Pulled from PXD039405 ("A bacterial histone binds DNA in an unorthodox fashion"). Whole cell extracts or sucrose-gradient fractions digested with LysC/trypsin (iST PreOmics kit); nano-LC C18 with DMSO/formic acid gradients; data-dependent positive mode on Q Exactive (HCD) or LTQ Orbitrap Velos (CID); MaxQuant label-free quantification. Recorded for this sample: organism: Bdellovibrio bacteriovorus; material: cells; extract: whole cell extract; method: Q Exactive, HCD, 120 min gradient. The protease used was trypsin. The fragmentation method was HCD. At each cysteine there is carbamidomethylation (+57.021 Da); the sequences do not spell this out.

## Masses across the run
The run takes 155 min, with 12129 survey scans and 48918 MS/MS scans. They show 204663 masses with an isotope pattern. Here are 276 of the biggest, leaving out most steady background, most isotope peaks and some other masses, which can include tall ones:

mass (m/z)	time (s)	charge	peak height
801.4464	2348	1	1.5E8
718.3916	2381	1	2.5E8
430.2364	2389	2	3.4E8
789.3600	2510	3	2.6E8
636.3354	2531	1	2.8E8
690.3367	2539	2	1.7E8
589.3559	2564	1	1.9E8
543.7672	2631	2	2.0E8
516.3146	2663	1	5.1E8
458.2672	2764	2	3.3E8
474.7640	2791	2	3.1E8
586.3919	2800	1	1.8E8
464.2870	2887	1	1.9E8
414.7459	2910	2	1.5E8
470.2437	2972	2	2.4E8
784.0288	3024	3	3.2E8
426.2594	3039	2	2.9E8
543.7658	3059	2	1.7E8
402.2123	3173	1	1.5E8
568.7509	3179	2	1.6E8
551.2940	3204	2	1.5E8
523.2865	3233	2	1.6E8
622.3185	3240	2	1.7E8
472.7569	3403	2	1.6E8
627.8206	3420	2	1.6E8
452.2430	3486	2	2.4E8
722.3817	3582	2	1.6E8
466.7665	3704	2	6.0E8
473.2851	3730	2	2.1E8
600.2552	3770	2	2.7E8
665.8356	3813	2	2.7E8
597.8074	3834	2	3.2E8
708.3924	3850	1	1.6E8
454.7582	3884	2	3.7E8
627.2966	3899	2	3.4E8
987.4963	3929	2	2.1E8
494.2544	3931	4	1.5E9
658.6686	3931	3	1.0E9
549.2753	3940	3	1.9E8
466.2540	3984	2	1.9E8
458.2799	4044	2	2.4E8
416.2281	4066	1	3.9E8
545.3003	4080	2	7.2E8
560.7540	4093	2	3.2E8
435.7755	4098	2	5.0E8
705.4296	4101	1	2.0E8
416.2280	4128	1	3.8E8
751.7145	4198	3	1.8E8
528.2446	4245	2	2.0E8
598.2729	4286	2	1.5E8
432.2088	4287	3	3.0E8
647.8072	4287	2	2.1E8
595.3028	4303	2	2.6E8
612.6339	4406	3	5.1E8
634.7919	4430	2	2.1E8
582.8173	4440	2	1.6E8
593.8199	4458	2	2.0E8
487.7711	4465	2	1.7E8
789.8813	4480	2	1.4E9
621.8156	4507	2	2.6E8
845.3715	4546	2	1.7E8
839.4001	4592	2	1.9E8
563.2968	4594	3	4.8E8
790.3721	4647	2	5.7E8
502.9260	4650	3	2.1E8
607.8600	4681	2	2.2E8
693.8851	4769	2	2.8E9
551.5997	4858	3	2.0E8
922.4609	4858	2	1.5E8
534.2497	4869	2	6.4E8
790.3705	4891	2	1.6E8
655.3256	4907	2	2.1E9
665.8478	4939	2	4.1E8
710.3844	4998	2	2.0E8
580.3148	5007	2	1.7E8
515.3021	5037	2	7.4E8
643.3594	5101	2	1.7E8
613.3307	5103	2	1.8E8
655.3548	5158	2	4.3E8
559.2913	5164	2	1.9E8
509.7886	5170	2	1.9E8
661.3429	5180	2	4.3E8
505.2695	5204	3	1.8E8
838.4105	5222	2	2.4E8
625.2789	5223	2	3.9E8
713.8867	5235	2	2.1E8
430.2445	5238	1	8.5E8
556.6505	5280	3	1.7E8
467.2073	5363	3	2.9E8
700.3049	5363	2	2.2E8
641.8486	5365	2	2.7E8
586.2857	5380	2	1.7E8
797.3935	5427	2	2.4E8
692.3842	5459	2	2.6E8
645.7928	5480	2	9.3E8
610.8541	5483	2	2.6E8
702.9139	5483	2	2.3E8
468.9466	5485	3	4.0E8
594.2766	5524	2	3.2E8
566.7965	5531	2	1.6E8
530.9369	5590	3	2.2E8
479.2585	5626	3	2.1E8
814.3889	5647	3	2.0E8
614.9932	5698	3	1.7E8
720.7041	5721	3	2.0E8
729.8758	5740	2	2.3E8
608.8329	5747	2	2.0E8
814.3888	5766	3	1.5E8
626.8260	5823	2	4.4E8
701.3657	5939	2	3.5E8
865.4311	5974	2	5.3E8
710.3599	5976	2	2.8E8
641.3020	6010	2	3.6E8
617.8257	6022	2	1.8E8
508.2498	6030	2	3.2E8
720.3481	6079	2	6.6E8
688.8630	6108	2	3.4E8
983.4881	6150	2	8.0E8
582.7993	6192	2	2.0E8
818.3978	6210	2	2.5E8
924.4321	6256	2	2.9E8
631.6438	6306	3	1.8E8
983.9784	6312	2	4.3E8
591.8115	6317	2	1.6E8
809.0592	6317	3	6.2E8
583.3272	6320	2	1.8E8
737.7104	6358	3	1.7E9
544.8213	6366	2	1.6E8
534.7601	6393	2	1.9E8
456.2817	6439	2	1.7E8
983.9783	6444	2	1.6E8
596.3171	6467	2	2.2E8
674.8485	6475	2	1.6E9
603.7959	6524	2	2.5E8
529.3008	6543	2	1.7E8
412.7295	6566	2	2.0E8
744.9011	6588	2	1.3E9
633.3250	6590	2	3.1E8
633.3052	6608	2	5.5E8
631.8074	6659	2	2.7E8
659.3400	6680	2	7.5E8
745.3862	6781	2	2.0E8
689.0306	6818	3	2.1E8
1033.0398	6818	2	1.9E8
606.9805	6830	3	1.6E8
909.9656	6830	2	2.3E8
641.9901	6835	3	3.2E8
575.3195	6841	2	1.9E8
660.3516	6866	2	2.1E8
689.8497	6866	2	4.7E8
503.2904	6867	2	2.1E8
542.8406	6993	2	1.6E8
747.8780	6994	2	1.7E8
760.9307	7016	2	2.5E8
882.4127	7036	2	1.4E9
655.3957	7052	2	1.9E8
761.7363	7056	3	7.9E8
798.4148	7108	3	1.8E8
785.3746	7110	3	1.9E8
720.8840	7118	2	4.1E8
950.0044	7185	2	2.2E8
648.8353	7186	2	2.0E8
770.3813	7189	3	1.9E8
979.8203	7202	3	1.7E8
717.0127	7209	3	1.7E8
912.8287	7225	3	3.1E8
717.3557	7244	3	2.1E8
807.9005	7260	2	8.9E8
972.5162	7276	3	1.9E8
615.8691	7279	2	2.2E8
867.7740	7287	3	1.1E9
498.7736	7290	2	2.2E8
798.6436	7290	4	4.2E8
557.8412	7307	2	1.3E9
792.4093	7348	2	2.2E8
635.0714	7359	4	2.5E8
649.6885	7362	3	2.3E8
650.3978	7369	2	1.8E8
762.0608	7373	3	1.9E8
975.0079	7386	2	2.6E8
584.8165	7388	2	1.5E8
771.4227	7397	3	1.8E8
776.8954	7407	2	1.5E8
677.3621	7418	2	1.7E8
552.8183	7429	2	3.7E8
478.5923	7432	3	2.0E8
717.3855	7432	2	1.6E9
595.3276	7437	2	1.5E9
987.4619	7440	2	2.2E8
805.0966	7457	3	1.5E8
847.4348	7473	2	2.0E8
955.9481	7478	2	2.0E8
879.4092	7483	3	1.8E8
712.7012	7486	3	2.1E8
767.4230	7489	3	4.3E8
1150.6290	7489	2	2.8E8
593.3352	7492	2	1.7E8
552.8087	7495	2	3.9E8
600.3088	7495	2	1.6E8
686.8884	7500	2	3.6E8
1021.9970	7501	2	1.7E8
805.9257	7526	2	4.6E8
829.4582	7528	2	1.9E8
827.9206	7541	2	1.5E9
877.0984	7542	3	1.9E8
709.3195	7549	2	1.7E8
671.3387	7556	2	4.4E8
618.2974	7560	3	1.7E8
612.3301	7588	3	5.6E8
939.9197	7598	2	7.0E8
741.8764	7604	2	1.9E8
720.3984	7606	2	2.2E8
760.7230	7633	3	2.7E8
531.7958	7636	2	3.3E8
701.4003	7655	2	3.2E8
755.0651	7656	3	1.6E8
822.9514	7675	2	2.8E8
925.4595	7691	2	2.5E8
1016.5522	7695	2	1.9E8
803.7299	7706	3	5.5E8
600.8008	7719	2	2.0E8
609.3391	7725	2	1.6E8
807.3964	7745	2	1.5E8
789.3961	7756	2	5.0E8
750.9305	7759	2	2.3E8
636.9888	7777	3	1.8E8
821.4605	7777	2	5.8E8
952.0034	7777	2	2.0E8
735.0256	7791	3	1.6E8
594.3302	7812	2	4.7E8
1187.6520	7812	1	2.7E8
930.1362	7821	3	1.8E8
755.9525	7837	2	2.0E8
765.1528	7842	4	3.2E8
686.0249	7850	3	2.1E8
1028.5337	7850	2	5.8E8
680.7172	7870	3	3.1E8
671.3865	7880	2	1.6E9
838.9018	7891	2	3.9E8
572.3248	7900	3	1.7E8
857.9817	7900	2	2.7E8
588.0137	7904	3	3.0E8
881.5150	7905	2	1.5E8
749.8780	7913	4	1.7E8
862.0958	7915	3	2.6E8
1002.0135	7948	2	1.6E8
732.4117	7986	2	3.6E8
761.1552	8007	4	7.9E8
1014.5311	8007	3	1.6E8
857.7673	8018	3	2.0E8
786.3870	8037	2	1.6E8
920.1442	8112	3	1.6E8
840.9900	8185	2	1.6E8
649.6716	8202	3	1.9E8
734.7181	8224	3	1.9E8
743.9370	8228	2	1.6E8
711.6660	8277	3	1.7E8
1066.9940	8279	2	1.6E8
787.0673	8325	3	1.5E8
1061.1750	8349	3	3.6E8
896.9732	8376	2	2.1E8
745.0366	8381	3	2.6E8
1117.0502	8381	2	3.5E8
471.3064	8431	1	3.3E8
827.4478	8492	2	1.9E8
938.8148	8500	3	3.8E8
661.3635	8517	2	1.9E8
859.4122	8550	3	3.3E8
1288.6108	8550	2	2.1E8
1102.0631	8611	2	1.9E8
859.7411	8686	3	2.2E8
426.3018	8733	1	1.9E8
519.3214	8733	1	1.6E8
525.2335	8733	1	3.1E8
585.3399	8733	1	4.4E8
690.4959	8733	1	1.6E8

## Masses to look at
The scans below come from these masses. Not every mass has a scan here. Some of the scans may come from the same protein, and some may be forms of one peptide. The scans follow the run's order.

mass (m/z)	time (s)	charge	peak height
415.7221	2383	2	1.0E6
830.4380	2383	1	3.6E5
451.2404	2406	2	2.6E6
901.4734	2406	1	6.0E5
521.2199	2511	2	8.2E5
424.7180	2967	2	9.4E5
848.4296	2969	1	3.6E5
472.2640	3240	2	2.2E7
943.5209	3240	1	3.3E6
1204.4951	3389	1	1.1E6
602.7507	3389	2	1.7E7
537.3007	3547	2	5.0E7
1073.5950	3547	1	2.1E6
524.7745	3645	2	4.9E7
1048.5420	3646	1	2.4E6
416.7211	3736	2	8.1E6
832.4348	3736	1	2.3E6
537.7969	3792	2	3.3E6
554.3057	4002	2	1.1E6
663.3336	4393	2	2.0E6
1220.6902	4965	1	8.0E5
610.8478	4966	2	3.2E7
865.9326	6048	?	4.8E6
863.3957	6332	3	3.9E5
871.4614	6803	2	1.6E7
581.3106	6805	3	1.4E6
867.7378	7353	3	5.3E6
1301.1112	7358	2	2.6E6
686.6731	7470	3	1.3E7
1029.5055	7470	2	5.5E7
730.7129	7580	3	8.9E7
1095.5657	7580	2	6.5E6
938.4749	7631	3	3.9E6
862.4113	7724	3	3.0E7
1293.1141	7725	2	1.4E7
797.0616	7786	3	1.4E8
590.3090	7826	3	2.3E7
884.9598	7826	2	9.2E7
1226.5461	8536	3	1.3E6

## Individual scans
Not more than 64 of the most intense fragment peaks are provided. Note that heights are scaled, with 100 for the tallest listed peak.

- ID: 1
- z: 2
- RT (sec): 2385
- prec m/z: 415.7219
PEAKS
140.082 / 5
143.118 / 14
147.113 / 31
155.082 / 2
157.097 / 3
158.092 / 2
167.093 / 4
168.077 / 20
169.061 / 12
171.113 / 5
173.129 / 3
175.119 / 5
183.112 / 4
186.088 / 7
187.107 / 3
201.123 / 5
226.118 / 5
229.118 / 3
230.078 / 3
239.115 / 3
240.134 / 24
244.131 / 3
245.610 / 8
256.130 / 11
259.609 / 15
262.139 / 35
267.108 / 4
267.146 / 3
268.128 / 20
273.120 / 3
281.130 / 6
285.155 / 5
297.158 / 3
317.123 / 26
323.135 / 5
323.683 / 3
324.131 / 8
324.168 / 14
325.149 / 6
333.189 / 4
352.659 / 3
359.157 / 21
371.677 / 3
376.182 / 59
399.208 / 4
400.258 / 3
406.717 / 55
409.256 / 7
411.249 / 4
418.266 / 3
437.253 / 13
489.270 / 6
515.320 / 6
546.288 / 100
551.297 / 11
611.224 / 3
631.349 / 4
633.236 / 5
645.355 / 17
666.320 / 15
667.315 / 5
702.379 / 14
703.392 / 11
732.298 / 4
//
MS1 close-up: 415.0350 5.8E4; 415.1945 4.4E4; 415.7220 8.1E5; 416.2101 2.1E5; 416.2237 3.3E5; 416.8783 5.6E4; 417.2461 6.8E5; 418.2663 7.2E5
Annotation:
y1	147.113
y2	262.139
y3	376.182
y4	489.270
y5	546.288
y6	645.355
y7	702.379
b2	186.088
b3	285.155
y2-H2O	244.131
y3-NH3	359.157
b2-H2O	168.077
b2-NH3	169.061
b3-H2O	267.146
b3-NH3	268.128
b4-H2O	324.168
b4-NH3	325.149
b5-H2O	437.253
b6-H2O	551.297
b7-H2O	666.320
a2	158.092
precursor-H2O++	406.717
GI-CO internal	143.118
GV internal	157.097
GI internal	171.113
ND internal	230.078
Plausible peptides:
1. QGVGINDK (99%)
Protein: DNA-directed RNA polymerase subunit beta' (rpoC, Q6MJ10)

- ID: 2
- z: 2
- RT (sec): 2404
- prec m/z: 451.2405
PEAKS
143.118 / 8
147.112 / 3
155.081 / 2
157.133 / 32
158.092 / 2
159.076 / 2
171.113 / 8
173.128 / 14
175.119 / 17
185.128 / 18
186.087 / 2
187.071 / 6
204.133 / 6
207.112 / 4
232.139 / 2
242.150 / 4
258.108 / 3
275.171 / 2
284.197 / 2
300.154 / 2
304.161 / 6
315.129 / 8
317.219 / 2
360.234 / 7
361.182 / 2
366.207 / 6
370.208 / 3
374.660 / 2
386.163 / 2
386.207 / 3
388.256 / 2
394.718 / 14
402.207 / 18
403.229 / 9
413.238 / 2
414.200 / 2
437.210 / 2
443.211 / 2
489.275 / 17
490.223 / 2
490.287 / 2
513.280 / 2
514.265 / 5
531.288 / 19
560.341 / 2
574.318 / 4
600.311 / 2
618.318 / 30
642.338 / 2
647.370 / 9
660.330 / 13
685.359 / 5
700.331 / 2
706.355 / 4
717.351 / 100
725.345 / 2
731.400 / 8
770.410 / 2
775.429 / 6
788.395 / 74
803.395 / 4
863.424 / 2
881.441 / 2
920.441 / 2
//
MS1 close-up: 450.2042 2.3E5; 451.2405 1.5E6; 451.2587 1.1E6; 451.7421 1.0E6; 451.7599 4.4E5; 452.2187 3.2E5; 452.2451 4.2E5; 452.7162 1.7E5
Annotation:
y1	175.119
y2	304.161
y3	403.229
y4	531.288
y5	660.330
y6	717.351
y7	788.395
b2	185.128
b3	242.150
y1-NH3	158.092
y3-NH3	386.207
y4-H2O	513.280
y4-NH3	514.265
y6-NH3	700.331
a2	157.133
GE-CO internal	159.076
GE internal	187.071
EQ internal	258.108
GEQ internal	315.129
AGEQ internal	386.163
GEQV internal	414.200
Plausible peptides:
1. LAGEQVER (99%)
Protein: DNA-directed RNA polymerase subunit beta' (rpoC, Q6MJ10)

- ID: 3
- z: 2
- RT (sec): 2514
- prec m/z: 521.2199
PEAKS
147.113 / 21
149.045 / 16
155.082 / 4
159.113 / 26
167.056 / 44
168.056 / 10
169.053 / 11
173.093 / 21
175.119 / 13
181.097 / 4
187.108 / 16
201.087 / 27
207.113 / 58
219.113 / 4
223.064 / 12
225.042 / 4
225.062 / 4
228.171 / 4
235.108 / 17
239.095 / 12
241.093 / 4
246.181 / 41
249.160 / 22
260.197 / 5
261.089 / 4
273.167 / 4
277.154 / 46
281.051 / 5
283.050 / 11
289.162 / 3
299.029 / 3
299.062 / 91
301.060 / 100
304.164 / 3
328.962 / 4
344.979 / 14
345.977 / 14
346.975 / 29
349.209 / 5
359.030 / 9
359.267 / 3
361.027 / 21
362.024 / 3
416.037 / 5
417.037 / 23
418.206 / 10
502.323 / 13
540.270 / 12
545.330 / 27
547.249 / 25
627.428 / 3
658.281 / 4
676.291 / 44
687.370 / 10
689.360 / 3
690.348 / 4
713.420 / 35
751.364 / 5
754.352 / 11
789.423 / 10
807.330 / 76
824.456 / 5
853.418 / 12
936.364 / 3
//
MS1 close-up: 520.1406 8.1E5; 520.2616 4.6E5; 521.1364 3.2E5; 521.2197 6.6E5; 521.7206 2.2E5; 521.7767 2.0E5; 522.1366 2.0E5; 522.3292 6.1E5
Annotation:
y1	175.119
y2	304.164
y3	418.206
y4	547.249
y5	676.291
y6	807.330
b2	235.108
y5-H2O	658.281
a2	207.113
Plausible peptides:
1. AYMEENER (99%)
Protein: DNA-directed RNA polymerase subunit beta' (rpoC, Q6MJ10)

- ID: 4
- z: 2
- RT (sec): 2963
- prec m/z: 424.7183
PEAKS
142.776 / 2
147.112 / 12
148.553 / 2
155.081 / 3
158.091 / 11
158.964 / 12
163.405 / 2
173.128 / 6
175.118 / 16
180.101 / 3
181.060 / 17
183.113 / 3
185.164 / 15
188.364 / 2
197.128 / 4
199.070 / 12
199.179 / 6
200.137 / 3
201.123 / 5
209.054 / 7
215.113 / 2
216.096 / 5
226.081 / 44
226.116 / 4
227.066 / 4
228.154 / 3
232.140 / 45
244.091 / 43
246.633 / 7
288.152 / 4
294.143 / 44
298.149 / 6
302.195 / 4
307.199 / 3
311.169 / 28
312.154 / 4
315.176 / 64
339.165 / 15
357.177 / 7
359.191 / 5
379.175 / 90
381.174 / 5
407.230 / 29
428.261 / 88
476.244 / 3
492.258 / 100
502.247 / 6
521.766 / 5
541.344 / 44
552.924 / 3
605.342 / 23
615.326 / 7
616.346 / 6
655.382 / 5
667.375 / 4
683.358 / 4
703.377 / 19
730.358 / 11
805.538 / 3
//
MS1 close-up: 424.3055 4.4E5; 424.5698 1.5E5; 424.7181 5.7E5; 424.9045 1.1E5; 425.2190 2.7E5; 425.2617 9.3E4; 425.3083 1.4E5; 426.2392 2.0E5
Annotation:
y1	175.118
y2	232.140
y3	379.175
y4	492.258
y4++	246.633
y5	605.342
b2	244.091
b3	357.177
y1-NH3	158.091
y2-NH3	215.113
y3-CH4SO	315.176
y4-CH4SO	428.261
y5-CH4SO	541.344
y6-CH4SO	655.382
b2-H2O	226.081
b2-NH3	227.066
b3-H2O	339.165
a2	216.096
Plausible peptides:
1. ENIIM[Oxidation]GR (99%)
Protein: DNA-directed RNA polymerase subunit beta' (rpoC, Q6MJ10)

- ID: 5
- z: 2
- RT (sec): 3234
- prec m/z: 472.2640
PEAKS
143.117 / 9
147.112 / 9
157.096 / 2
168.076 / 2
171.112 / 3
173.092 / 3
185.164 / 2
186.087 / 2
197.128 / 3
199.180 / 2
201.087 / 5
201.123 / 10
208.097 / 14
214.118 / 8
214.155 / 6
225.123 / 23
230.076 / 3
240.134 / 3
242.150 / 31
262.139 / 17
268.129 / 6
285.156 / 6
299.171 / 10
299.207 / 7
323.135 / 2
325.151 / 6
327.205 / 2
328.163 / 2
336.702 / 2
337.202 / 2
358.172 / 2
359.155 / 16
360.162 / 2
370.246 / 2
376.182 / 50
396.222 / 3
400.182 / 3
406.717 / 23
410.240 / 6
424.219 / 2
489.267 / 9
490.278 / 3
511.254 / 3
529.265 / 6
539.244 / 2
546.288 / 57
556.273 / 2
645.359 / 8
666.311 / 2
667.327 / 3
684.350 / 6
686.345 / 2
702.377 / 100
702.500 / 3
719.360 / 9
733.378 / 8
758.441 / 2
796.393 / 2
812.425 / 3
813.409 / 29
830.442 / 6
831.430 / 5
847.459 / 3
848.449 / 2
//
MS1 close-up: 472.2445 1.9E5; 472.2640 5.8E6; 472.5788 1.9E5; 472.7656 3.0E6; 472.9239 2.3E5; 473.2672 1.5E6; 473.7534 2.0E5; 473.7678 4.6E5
Compared with scan 1, this peptide measures about 113.08 Da heavier. Recurring here: that scan's y1, y2, y3, y4, y5, y6 and y7. Moved by the same mass: scan 1's b2 to 299.171 (b3 here).
Annotation:
y1	147.112
y2	262.139
y3	376.182
y4	489.267
y5	546.288
y6	645.359
y7	702.377
y8	830.442
b2	242.150
b3	299.171
y3-H2O	358.172
y3-NH3	359.155
y5-NH3	529.265
y8-H2O	812.425
y8-NH3	813.409
y8-H2O++	406.717
b2-NH3	225.123
a2	214.155
GI-CO internal	143.117
GV internal	157.096
GI internal	171.112
QG internal	186.087
GVG internal	214.118
ND internal	230.076
QGV internal	285.156
GVGI internal	327.205
GIND internal	400.182
Plausible peptides:
1. LQGVGINDK (99%)
Protein: DNA-directed RNA polymerase subunit beta' (rpoC, Q6MJ10)

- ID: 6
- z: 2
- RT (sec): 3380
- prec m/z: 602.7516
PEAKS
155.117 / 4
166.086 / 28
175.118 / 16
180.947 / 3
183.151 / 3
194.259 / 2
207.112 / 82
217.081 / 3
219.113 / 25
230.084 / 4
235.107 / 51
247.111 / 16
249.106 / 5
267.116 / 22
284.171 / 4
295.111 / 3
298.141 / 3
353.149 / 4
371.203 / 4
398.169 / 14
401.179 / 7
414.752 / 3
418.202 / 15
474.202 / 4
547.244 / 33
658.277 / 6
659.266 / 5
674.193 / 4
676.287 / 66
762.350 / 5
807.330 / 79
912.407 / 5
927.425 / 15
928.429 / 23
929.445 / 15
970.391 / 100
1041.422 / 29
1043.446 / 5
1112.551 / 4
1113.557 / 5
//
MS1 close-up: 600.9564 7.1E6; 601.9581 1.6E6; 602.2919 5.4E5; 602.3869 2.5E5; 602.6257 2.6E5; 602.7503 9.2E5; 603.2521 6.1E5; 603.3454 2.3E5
Relative to scan 3, the neutral mass is about 163.06 Da heavier. Shared peaks include scan 3's y1, y3, y4, y5 and y6. Shifted by that mass: that scan's b2 to 398.169 (b3 here).
Annotation:
y1	175.118
y3	418.202
y4	547.244
y5	676.287
y6	807.330
y7	970.391
y8	1041.422
b2	235.107
b3	398.169
y3-NH3	401.179
y5-H2O	658.277
y5-NH3	659.266
a2	207.112
YM-CO internal	267.116
YM internal	295.111
Plausible peptides:
1. YAYMEENER (99%)
Protein: DNA-directed RNA polymerase subunit beta' (rpoC, Q6MJ10)

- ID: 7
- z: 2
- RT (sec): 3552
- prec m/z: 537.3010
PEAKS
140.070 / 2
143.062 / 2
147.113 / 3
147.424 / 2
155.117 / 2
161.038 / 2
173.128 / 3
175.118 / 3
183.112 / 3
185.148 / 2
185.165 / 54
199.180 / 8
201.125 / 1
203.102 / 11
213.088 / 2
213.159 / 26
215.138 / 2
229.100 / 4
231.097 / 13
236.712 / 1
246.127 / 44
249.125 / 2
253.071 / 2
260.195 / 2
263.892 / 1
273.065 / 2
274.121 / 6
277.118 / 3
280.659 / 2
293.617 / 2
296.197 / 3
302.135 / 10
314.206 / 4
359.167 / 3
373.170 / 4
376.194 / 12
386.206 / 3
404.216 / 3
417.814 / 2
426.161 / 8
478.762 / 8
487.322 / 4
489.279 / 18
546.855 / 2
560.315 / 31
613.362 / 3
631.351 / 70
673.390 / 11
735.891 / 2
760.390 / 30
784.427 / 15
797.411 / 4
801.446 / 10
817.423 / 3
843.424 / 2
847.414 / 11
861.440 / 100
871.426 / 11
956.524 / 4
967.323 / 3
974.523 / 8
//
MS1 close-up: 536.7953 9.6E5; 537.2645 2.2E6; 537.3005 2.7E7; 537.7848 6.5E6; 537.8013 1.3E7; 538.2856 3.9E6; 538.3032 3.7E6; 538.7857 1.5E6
Annotation:
y1	175.118
y3	376.194
y4	489.279
y5	560.315
y5++	280.659
y6	631.351
y7	760.390
y8	861.440
y9	974.523
b2	213.159
b3	314.206
y3-NH3	359.167
y8-H2O	843.424
y9-H2O	956.524
y9-H2O++	478.762
b3-H2O	296.197
a2	185.165
TE-CO internal	203.102
TE-H2O internal	213.088
LT internal	215.138
TE internal	231.097
TEA internal	302.135
TEAA internal	373.170
Plausible peptides:
1. VLTEAAINSR (99%)
Protein: DNA-directed RNA polymerase subunit beta' (rpoC, Q6MJ10)

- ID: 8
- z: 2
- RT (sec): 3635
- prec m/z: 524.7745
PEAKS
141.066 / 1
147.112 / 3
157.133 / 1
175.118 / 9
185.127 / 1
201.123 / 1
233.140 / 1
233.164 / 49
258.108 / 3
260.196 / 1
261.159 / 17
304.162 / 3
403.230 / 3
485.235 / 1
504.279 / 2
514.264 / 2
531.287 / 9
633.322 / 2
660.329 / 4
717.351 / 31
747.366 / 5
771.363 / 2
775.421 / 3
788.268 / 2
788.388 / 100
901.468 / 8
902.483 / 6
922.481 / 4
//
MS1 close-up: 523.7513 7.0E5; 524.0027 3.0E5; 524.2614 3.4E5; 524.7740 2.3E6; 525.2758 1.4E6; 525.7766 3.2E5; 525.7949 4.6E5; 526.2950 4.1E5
Against scan 2, this peptide measures about 147.07 Da heavier. Recurring here: that scan's y1, y2, y3, y4, y5, y6 and y7.
Annotation:
y1	175.118
y2	304.162
y3	403.230
y4	531.287
y5	660.329
y6	717.351
y7	788.388
y8	901.468
b2	261.159
y4-NH3	514.264
y7-NH3	771.363
a2	233.164
LA-CO internal	157.133
LA internal	185.127
EQ internal	258.108
Plausible peptides:
1. FLAGEQVER (99%)
Protein: DNA-directed RNA polymerase subunit beta' (rpoC, Q6MJ10)

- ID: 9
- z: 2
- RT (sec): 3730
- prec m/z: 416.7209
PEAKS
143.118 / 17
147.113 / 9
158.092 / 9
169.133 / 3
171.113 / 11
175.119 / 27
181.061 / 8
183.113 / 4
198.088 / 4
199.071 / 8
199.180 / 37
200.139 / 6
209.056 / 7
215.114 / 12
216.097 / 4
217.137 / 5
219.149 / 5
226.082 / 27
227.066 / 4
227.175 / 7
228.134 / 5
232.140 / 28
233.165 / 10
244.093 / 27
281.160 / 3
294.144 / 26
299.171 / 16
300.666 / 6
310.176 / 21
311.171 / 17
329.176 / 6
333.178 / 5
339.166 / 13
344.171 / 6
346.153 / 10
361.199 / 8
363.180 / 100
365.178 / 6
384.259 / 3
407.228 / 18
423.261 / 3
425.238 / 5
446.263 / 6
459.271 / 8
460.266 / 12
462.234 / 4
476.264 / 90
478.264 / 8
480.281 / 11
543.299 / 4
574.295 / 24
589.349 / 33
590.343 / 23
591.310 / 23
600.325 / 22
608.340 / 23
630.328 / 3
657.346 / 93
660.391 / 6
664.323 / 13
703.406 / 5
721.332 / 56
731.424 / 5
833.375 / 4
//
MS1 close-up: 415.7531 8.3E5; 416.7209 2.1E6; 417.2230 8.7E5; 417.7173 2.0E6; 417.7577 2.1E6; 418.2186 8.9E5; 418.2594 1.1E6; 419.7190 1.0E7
Relative to scan 4, this peptide measures about 15.99 Da lighter. The peaks in common include that scan's b2, y1 and y2. Moved by the same mass: scan 4's y3 to 363.180, y4 to 476.264, y5 to 589.349.
Annotation:
y1	175.119
y2	232.140
y3	363.180
y4	476.264
y5	589.349
b2	244.093
y1-NH3	158.092
y2-NH3	215.114
y3-NH3	346.153
b2-H2O	226.082
b2-NH3	227.066
b3-H2O	339.166
a2	216.097
Plausible peptides:
1. ENIIMGR (99%)
Protein: DNA-directed RNA polymerase subunit beta' (rpoC, Q6MJ10)

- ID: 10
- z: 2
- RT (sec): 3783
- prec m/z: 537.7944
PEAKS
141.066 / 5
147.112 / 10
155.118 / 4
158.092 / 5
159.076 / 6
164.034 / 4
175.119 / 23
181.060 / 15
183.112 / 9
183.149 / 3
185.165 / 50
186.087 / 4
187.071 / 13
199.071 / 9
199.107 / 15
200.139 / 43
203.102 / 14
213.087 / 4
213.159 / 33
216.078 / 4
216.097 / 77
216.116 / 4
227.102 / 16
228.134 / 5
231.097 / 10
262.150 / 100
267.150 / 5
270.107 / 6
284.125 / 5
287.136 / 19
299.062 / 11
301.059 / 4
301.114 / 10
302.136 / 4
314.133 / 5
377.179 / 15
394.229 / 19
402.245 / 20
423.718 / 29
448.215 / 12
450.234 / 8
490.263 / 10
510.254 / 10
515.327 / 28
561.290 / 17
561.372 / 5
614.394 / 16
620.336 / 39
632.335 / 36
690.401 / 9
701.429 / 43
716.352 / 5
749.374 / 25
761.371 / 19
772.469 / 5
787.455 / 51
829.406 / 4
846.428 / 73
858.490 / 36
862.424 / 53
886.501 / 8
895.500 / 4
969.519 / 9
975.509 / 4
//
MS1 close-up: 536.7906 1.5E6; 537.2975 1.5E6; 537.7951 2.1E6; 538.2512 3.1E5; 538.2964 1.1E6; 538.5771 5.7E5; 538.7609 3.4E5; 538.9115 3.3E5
Compared with scan 7, the neutral mass is about 0.99 Da heavier. Shared peaks include scan 7's b2 and y1. Moved by the same mass: scan 7's y3 to 377.179, y4 to 490.263, y6 to 632.335, y7 to 761.371, y8 to 862.424.
Annotation:
y1	175.119
y2	262.150
y3	377.179
y4	490.263
y6	632.335
y7	761.371
y8	862.424
y9	975.509
b2	213.159
y1-NH3	158.092
a2	185.165
TEA-H2O internal	284.125
TEA internal	302.136
Plausible peptides:
1. VLTEAAIN[Deamidated]SR (99%)
Protein: DNA-directed RNA polymerase subunit beta' (rpoC, Q6MJ10)

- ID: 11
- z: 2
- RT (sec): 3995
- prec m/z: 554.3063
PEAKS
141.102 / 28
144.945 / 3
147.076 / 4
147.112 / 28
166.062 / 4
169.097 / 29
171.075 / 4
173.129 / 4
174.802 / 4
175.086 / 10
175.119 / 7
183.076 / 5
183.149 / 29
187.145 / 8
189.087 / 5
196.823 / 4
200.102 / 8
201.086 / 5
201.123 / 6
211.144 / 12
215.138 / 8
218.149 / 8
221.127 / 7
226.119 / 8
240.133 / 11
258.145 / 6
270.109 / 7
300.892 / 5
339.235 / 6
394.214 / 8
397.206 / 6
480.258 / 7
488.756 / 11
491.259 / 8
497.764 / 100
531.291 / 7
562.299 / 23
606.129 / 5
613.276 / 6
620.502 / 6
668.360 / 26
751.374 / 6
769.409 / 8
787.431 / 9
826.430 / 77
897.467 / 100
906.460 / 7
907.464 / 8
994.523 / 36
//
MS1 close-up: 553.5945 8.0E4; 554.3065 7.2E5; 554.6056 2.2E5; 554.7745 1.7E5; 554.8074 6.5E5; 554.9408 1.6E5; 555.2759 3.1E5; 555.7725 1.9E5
Annotation:
y1	147.112
y3	397.206
y6	668.360
y7	769.409
y8	826.430
y9	897.467
y10	994.523
y10++	497.764
b2	211.144
y10-H2O++	488.756
a2	183.149
PA-CO internal	141.102
PA internal	169.097
TS-H2O internal	171.075
LT-CO internal	187.145
TS internal	189.087
LT internal	215.138
PAG internal	226.119
Plausible peptides:
1. IPAGTGLTSYK (99%)
Protein: DNA-directed RNA polymerase subunit beta' (rpoC, Q6MJ10)

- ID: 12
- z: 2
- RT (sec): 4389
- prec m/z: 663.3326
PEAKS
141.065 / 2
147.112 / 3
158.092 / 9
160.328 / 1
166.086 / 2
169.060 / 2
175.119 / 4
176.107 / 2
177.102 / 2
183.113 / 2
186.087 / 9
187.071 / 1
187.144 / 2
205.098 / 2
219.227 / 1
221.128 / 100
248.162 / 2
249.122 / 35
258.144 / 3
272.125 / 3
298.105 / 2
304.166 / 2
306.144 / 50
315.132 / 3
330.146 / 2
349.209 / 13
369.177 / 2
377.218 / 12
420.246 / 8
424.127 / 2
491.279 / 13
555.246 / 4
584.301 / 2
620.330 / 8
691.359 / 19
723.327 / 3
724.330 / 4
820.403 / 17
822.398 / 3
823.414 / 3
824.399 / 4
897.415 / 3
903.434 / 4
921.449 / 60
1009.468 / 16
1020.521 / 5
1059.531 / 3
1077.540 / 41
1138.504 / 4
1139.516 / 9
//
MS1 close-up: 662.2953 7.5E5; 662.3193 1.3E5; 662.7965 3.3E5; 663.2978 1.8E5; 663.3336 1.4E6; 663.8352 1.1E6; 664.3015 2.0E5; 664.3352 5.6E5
Annotation:
y1	147.112
y2	248.162
y3	349.209
y4	420.246
y5	491.279
y6	620.330
y7	691.359
y8	820.403
y9	921.449
y10	1020.521
y11	1077.540
b2	249.122
b3	306.144
y9-H2O	903.434
y11-H2O	1059.531
a2	221.128
FG-CO internal	177.102
FG internal	205.098
GVT internal	258.144
AEA internal	272.125
FGV internal	304.166
Plausible peptides:
1. TFGVTEAEAATTK (99%)
Protein: Transmembrane protein (Bd2510, Q6MK99)

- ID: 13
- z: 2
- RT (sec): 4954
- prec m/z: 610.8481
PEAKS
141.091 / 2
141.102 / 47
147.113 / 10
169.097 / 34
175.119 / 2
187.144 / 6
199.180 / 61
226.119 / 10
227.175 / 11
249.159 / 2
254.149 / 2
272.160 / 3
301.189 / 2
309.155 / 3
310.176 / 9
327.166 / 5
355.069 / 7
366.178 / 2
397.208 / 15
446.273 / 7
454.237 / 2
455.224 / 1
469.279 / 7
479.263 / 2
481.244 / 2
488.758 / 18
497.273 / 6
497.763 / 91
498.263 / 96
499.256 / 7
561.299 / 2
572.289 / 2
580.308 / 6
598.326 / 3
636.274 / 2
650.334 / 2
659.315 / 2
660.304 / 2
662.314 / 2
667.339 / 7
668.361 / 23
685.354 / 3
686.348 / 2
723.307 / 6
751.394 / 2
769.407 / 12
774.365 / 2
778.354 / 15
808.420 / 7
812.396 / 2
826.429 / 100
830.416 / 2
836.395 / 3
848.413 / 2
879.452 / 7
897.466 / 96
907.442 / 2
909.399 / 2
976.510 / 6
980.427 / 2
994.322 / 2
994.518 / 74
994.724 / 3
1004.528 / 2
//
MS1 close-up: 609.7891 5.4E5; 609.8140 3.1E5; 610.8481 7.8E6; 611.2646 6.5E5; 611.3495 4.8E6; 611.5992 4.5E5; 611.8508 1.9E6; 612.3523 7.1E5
Compared with scan 11, this peptide measures about 113.08 Da heavier. Shared peaks include that scan's y1, y3, y6, y7, y8, y9, y10 and y10++.
Annotation:
y1	147.113
y2	310.176
y3	397.208
y6	668.361
y7	769.407
y8	826.429
y9	897.466
y10	994.518
y10++	497.763
b2	227.175
y7-H2O	751.394
y8-H2O	808.420
y9-H2O	879.452
y10-H2O	976.510
y10-H2O++	488.758
a2	199.180
PA-CO internal	141.102
PA internal	169.097
PAG internal	226.119
TGL-H2O internal	254.149
TGL internal	272.160
PAGT internal	327.166
PAGTGL internal	497.273
y10++ isotope	498.263
Plausible peptides:
1. LIPAGTGLTSYK (99%)
Protein: DNA-directed RNA polymerase subunit beta' (rpoC, Q6MJ10)

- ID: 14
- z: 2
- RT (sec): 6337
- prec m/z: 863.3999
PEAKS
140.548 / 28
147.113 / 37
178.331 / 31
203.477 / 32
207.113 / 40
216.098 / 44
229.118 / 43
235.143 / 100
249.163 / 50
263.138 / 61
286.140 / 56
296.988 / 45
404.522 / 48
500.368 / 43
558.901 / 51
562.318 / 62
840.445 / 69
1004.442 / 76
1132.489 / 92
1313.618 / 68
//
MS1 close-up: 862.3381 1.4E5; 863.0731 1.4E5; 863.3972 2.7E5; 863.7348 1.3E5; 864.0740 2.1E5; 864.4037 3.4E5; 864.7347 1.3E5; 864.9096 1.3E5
Annotation: no assignments
Plausible peptides: not identified

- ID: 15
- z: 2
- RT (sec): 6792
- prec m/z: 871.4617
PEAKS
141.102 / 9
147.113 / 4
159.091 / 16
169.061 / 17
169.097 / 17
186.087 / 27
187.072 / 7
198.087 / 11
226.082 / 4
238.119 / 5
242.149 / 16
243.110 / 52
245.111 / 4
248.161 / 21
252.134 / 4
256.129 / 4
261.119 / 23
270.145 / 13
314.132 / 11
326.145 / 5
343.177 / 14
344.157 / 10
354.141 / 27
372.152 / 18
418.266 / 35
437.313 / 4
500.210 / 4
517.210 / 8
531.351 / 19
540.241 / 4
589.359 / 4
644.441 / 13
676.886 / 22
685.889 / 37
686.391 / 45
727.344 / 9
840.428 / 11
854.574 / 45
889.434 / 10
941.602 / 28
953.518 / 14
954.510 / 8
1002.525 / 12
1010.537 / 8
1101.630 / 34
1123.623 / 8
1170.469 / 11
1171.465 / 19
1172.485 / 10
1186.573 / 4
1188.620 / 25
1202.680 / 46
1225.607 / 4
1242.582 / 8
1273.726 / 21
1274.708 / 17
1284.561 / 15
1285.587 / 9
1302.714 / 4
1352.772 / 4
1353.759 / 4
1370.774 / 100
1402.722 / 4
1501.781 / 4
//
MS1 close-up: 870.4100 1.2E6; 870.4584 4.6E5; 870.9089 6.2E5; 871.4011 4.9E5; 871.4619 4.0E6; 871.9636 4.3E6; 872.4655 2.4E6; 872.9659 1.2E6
Annotation:
y1	147.113
y2	248.161
y4	418.266
y5	531.351
y6	644.441
y8	854.574
y9	941.602
y10	1101.630
y11	1202.680
y12	1273.726
y13	1370.774
y13++	685.889
b2	187.072
b4	372.152
b6	540.241
y13-H2O	1352.772
y13-NH3	1353.759
y13-H2O++	676.886
b2-H2O	169.061
b3-H2O	226.082
b4-H2O	354.141
a4	344.157
PA-CO internal	141.102
PA internal	169.097
GQ internal	186.087
GGQ internal	243.110
PAT-H2O internal	252.134
PAT internal	270.145
PLLL internal	437.313
PATCS internal	517.210
y13++ isotope	686.391
Plausible peptides:
1. EGGQPATCSPLLLGITK (99%)
Protein: DNA-directed RNA polymerase subunit beta' (rpoC, Q6MJ10)

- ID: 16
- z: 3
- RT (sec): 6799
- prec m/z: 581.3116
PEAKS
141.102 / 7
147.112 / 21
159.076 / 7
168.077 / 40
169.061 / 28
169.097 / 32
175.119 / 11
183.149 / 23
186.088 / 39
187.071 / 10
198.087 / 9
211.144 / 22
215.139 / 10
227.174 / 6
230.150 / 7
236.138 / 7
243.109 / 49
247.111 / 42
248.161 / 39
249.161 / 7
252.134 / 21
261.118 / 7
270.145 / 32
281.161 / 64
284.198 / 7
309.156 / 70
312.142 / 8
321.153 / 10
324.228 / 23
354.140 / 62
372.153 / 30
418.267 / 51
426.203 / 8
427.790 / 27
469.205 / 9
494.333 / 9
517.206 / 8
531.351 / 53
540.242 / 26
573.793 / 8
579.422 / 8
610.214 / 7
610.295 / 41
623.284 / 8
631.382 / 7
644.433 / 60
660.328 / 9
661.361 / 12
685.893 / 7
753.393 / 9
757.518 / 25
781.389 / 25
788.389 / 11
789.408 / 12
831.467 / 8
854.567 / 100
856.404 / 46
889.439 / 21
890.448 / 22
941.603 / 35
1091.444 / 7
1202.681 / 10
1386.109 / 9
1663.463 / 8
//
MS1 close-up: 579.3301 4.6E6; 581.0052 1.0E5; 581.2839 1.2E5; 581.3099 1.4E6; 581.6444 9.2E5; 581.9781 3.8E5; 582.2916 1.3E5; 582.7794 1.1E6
The same neutral mass as scan 15, at another charge and at about the same time. Shared peaks include scan 15's y2, y4, y5, y6, y8, y9, y11 and y13++.
Annotation:
y1	147.112
y2	248.161
y4	418.267
y5	531.351
y6	644.433
y7	757.518
y8	854.567
y8++	427.790
y9	941.603
y11	1202.681
y13++	685.893
b2	187.071
b4	372.153
b5	469.205
b6	540.242
y2-H2O	230.150
b2-H2O	169.061
b4-H2O	354.140
b7-H2O	623.284
a2	159.076
PA-CO internal	141.102
PA internal	169.097
PL-CO internal	183.149
GQ internal	186.088
PL internal	211.144
IT internal	215.139
LL internal	227.174
GGQ internal	243.109
PAT-H2O internal	252.134
PAT internal	270.145
LLG internal	284.198
PLL internal	324.228
PLLLG internal	494.333
PATCS internal	517.206
Plausible peptides:
1. EGGQPATCSPLLLGITK (99%)
Protein: DNA-directed RNA polymerase subunit beta' (rpoC, Q6MJ10)

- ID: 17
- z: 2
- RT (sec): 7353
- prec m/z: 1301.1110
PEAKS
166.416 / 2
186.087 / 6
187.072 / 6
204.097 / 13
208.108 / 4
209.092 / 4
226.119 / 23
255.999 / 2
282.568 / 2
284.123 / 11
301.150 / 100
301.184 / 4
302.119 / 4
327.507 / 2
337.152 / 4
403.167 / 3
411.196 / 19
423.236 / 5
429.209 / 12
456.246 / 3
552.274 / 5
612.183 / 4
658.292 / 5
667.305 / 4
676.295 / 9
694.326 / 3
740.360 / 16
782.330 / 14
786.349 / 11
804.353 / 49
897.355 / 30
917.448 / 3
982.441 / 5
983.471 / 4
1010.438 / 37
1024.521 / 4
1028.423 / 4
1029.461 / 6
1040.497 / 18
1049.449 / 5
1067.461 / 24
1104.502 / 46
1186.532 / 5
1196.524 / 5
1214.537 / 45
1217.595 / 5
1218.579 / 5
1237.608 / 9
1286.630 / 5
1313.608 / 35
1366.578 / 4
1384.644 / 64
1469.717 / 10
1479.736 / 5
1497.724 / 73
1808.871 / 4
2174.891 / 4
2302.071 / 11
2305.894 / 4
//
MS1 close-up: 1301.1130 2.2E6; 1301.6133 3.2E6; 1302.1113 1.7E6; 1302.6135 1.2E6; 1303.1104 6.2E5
Annotation:
y2	204.097
y3	301.150
y4	429.209
y11	1104.502
y12	1217.595
b4	423.236
b5	552.274
b6	667.305
b7	782.330
b8	897.355
b9	1010.438
b10	1067.461
b11	1214.537
b12	1313.608
b13	1384.644
b14	1497.724
y2-H2O	186.087
y2-NH3	187.072
y3-NH3	284.123
y4-H2O	411.196
y8-NH3	786.349
y11-CH4SO	1040.497
b10-H2O	1049.449
b11-H2O	1196.524
b14-H2O	1479.736
b14-H2O++	740.360
a9	982.441
a11	1186.532
QP internal	226.119
PGM[Oxidation] internal	302.119
PGM[Oxidation]T internal	403.167
Plausible peptides:
1. VSVHEDDDIGFVALPGM[Oxidation]TSSVQPQG (99%)
Protein: DNA-directed RNA polymerase subunit beta' (rpoC, Q6MJ10)

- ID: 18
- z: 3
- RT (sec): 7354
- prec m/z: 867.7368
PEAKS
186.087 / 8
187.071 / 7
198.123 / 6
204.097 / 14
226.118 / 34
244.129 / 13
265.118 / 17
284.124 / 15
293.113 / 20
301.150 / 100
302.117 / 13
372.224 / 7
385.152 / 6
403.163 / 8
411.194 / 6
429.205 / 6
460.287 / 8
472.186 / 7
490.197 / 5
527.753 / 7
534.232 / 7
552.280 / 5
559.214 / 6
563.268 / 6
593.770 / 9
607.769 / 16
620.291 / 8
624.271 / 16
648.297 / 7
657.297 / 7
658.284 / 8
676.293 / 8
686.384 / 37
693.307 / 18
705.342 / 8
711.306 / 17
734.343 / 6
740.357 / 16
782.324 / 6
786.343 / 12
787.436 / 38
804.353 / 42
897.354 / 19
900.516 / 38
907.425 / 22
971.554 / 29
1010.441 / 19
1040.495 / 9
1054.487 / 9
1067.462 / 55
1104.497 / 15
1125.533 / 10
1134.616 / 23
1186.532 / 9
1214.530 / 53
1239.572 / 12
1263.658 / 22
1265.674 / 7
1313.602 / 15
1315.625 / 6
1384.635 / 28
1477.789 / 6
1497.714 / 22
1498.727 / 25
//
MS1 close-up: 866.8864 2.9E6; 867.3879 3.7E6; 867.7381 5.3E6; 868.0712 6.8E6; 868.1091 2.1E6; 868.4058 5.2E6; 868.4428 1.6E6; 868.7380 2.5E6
The same neutral mass as scan 17, at another charge and at about the same time. Shared peaks include that scan's b11, b12, b13, b14, y2, y3, y4 and y11.
Annotation:
y2	204.097
y3	301.150
y4	429.205
y11	1104.497
b5	552.280
b7	782.324
b8	897.354
b9	1010.441
b10	1067.462
b10++	534.232
b11	1214.530
b11++	607.769
b12	1313.602
b12++	657.297
b13	1384.635
b14	1497.714
y2-H2O	186.087
y2-NH3	187.071
y3-NH3	284.124
y11-CH4SO	1040.495
b12-H2O++	648.297
b14-H2O++	740.357
a11	1186.532
QP-CO internal	198.123
QP internal	226.118
PGM[Oxidation] internal	302.117
PGM[Oxidation]T internal	403.163
PGM[Oxidation]TS internal	490.197
b14 isotope	1498.727
Plausible peptides:
1. VSVHEDDDIGFVALPGM[Oxidation]TSSVQPQG (85%)
Protein: DNA-directed RNA polymerase subunit beta' (rpoC, Q6MJ10)

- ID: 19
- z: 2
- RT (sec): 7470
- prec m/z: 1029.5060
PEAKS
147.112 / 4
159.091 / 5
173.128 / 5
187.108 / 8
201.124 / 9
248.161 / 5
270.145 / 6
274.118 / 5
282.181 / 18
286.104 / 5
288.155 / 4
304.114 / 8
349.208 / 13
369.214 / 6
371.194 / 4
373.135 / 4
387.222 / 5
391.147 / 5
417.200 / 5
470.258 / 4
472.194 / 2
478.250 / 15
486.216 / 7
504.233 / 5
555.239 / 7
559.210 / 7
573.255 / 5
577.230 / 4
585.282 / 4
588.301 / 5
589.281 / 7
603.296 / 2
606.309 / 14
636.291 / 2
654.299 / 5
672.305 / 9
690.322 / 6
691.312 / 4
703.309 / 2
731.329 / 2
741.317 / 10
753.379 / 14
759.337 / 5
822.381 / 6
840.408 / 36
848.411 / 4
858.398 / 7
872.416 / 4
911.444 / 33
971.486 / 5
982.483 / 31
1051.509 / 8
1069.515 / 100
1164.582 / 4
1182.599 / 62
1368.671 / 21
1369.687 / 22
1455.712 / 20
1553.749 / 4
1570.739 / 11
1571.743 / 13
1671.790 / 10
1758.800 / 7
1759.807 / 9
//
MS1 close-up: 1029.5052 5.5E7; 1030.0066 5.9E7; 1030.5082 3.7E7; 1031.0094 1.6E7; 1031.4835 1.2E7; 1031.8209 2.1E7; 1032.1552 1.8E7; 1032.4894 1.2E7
Annotation:
y1	147.112
y2	248.161
y3	349.208
y4	478.250
y5	606.309
y6	753.379
y7	840.408
y8	911.444
y9	982.483
y10	1069.515
y11	1182.599
y12	1368.671
y13	1455.712
y14	1570.739
y15	1671.790
y16	1758.800
b2	187.108
b4	387.222
b6	603.296
b7	690.322
y5-H2O	588.301
y5-NH3	589.281
y10-H2O	1051.509
y11-H2O	1164.582
b3-H2O	282.181
b4-H2O	369.214
b5-H2O	470.258
b6-H2O	585.282
b8-H2O	858.398
b9-H2O	971.486
SL-CO internal	173.128
SL internal	201.124
SLS-H2O internal	270.145
SW internal	274.118
STD-H2O internal	286.104
SLS internal	288.155
STD internal	304.114
STDS internal	391.147
LSTD internal	417.200
immonium W	159.091
y14 isotope	1571.743
y16 isotope	1759.807
Plausible peptides:
1. VSLSTDSWISAASFQETTK (99%)
Protein: DNA-directed RNA polymerase subunit beta' (rpoC, Q6MJ10)

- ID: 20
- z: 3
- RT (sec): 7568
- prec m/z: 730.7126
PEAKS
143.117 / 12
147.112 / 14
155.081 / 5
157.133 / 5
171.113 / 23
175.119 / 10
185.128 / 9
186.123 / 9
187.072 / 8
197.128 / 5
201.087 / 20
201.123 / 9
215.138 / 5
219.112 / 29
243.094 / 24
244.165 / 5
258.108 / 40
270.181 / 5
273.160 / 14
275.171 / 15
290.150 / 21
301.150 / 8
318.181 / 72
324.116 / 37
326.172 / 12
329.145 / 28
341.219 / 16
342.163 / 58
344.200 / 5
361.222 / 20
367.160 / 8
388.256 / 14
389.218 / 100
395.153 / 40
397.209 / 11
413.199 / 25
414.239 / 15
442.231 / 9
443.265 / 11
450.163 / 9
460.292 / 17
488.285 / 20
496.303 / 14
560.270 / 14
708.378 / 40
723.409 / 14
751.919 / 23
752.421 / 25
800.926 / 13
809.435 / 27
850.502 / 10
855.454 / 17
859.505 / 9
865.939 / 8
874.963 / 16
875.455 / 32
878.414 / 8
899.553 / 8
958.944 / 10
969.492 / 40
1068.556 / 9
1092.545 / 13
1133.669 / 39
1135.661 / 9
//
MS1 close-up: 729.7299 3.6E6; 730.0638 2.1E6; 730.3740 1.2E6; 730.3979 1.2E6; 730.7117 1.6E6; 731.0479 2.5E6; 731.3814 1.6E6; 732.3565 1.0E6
Annotation:
y1	147.112
y3	275.171
y4	388.256
y5++	244.165
y9	899.553
y11	1133.669
y14++	723.409
y15++	751.919
y16++	809.435
y17++	874.963
b3	258.108
b4	329.145
b5	442.231
y2-NH3	201.123
y16-NH3++	800.926
y17-H2O++	865.939
a4	301.150
VLG internal	270.181
AVLG internal	341.219
y15++ isotope	752.421
Plausible peptides:
1. AGEALMDGPTNPHDILAVLGAK (99%)
Protein: DNA-directed RNA polymerase subunit beta' (rpoC, Q6MJ10)

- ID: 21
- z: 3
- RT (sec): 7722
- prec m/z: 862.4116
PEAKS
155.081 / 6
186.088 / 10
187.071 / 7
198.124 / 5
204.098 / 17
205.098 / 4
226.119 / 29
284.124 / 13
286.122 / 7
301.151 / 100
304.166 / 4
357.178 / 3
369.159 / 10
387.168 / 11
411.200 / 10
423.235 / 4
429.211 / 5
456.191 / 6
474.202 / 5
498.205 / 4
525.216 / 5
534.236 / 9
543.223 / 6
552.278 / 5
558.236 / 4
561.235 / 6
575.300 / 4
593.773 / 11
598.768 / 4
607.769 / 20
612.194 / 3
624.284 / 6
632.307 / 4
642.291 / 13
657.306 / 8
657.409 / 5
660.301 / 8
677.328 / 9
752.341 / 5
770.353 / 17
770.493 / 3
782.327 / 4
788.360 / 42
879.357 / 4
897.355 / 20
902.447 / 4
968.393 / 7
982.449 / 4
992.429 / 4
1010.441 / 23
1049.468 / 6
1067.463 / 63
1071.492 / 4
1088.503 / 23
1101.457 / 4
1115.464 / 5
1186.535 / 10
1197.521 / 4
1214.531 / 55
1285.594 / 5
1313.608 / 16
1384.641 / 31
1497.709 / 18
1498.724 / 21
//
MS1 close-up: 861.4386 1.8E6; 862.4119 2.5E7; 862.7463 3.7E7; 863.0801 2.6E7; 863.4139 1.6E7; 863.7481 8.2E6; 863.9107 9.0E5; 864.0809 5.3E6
Compared with scan 18, this peptide measures about 15.98 Da lighter. Recurring here: that scan's b11++, b12, b12++, b13, b14, y2, y3 and y4. Shifted by that mass: that scan's y11 to 1088.503.
Annotation:
y2	204.098
y3	301.151
y4	429.211
y11	1088.503
b4	423.235
b5	552.278
b7	782.327
b8	897.355
b9	1010.441
b10	1067.463
b10++	534.236
b11	1214.531
b11++	607.769
b12	1313.608
b12++	657.306
b13	1384.641
b14	1497.709
y2-H2O	186.088
y2-NH3	187.071
y3-NH3	284.124
y4-H2O	411.200
b8-H2O	879.357
b9-H2O	992.429
b11-H2O++	598.768
a9	982.449
a11	1186.535
PG internal	155.081
QP-CO internal	198.124
GF internal	205.098
QP internal	226.119
PGM internal	286.122
GFV internal	304.166
PGMT internal	387.168
PGMTS internal	474.202
PGMTSS internal	561.235
b14 isotope	1498.724
Plausible peptides:
1. VSVHEDDDIGFVALPGMTSSVQPQG (99%)
Protein: DNA-directed RNA polymerase subunit beta' (rpoC, Q6MJ10)

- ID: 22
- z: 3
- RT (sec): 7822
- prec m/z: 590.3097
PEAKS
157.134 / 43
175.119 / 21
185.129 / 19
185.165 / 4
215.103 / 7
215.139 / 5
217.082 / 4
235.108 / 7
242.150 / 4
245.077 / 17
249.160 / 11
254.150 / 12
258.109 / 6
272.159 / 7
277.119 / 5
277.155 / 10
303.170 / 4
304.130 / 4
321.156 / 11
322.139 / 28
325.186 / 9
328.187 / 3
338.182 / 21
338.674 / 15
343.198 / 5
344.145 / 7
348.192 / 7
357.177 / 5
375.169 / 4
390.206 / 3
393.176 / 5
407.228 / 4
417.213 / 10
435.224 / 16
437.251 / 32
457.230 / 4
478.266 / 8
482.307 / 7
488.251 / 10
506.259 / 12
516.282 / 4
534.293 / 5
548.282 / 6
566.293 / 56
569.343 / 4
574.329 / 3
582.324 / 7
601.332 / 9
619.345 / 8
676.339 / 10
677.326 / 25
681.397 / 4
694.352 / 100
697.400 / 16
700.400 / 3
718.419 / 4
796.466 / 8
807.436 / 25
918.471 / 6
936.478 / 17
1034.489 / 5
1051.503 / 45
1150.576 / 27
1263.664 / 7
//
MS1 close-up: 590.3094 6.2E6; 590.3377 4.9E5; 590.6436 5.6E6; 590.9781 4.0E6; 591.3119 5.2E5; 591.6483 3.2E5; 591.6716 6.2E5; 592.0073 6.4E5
Annotation:
y1	175.119
y2	338.182
y3	437.251
y4	566.293
y5	694.352
y6	807.436
y7	936.478
y8	1051.503
y9	1150.576
y10	1263.664
b2	185.129
b3	272.159
b4	343.198
b5	506.259
b6	619.345
b7	718.419
y2-NH3	321.156
y4-H2O	548.282
y5-H2O	676.339
y5-NH3	677.326
y5-H2O++	338.674
y7-H2O	918.471
b3-H2O	254.150
b4-H2O	325.186
b5-H2O	488.251
b6-H2O	601.332
b7-H2O	700.400
a2	157.134
a5	478.266
VD internal	215.103
DE-CO internal	217.082
AY internal	235.108
IQ internal	242.150
DE internal	245.077
YL-CO internal	249.160
QE internal	258.109
YL internal	277.155
SAY-H2O internal	304.130
SAY internal	322.139
LVD internal	328.187
VDE internal	344.145
AYL internal	348.192
QEV internal	357.177
LSAY internal	435.224
LVDE internal	457.230
Plausible peptides:
1. ALSAYLVDEIQEVYR (99%)
Protein: DNA-directed RNA polymerase subunit beta' (rpoC, Q6MJ10)

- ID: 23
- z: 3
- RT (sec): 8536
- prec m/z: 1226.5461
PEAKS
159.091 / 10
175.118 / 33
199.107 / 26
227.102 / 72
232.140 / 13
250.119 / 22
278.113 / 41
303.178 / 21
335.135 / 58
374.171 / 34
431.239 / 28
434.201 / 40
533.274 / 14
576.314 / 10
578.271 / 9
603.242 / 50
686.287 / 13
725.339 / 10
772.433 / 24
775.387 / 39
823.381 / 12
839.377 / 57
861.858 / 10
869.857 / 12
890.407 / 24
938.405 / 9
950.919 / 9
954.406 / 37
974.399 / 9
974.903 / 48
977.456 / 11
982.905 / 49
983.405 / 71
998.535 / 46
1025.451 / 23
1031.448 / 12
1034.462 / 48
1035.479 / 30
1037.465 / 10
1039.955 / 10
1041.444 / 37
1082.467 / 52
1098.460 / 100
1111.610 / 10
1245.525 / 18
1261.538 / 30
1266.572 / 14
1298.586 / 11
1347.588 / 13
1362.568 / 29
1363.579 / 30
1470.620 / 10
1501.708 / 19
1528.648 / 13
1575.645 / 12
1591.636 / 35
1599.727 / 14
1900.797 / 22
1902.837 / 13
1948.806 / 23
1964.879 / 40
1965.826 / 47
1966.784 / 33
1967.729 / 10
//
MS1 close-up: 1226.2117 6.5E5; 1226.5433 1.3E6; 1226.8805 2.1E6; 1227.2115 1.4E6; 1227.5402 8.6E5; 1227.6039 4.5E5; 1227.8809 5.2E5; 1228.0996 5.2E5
Annotation: no assignments
Plausible peptides: none found

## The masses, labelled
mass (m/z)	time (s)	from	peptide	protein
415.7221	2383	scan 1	QGVGINDK	rpoC
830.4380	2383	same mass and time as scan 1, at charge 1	QGVGINDK	rpoC
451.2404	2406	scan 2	LAGEQVER	rpoC
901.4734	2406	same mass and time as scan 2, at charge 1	LAGEQVER	rpoC
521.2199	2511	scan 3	AYMEENER	rpoC
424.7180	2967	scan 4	ENIIM[Oxidation]GR	rpoC
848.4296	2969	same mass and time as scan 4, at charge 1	ENIIM[Oxidation]GR	rpoC
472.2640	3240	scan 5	LQGVGINDK	rpoC
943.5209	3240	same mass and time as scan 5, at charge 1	LQGVGINDK	rpoC
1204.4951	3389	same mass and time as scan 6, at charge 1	YAYMEENER	rpoC
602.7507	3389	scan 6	YAYMEENER	rpoC
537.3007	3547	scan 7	VLTEAAINSR	rpoC
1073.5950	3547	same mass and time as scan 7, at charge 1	VLTEAAINSR	rpoC
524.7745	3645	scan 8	FLAGEQVER	rpoC
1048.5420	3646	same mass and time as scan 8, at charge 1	FLAGEQVER	rpoC
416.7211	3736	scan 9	ENIIMGR	rpoC
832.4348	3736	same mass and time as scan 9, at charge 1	ENIIMGR	rpoC
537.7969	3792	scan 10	VLTEAAIN[Deamidated]SR	rpoC
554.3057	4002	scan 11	IPAGTGLTSYK	rpoC
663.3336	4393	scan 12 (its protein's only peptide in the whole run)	TFGVTEAEAATTK	Transmembrane protein (Q6MK99) (rests on one peptide)
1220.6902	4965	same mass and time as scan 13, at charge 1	LIPAGTGLTSYK	rpoC
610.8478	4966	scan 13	LIPAGTGLTSYK	rpoC
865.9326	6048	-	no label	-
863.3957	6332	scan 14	no label	-
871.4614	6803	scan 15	EGGQPATCSPLLLGITK	rpoC
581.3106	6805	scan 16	EGGQPATCSPLLLGITK	rpoC
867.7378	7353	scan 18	VSVHEDDDIGFVALPGM[Oxidation]TSSVQPQG	rpoC
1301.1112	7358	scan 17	VSVHEDDDIGFVALPGM[Oxidation]TSSVQPQG	rpoC
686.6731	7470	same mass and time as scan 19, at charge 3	VSLSTDSWISAASFQETTK	rpoC
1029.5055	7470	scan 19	VSLSTDSWISAASFQETTK	rpoC
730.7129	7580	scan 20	AGEALMDGPTNPHDILAVLGAK	rpoC
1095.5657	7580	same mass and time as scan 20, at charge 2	AGEALMDGPTNPHDILAVLGAK	rpoC
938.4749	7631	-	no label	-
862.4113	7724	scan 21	VSVHEDDDIGFVALPGMTSSVQPQG	rpoC
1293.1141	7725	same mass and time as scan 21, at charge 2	VSVHEDDDIGFVALPGMTSSVQPQG	rpoC
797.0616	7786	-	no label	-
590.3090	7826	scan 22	ALSAYLVDEIQEVYR	rpoC
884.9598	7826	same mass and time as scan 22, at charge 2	ALSAYLVDEIQEVYR	rpoC
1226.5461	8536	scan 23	no label	-

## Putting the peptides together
- Scans 1, 2, 3, 4, 5, 6, 7, 8, 9, 10, 11, 13, 15, 16, 17, 18, 19, 20, 21 and 22: 15 peptides of DNA-directed RNA polymerase subunit beta' (rpoC, Q6MJ10). These scans cover residues 1186-1231, 1254-1271, 1275-1320, 1329-1347 and 1351-1375 of its 1375 residues.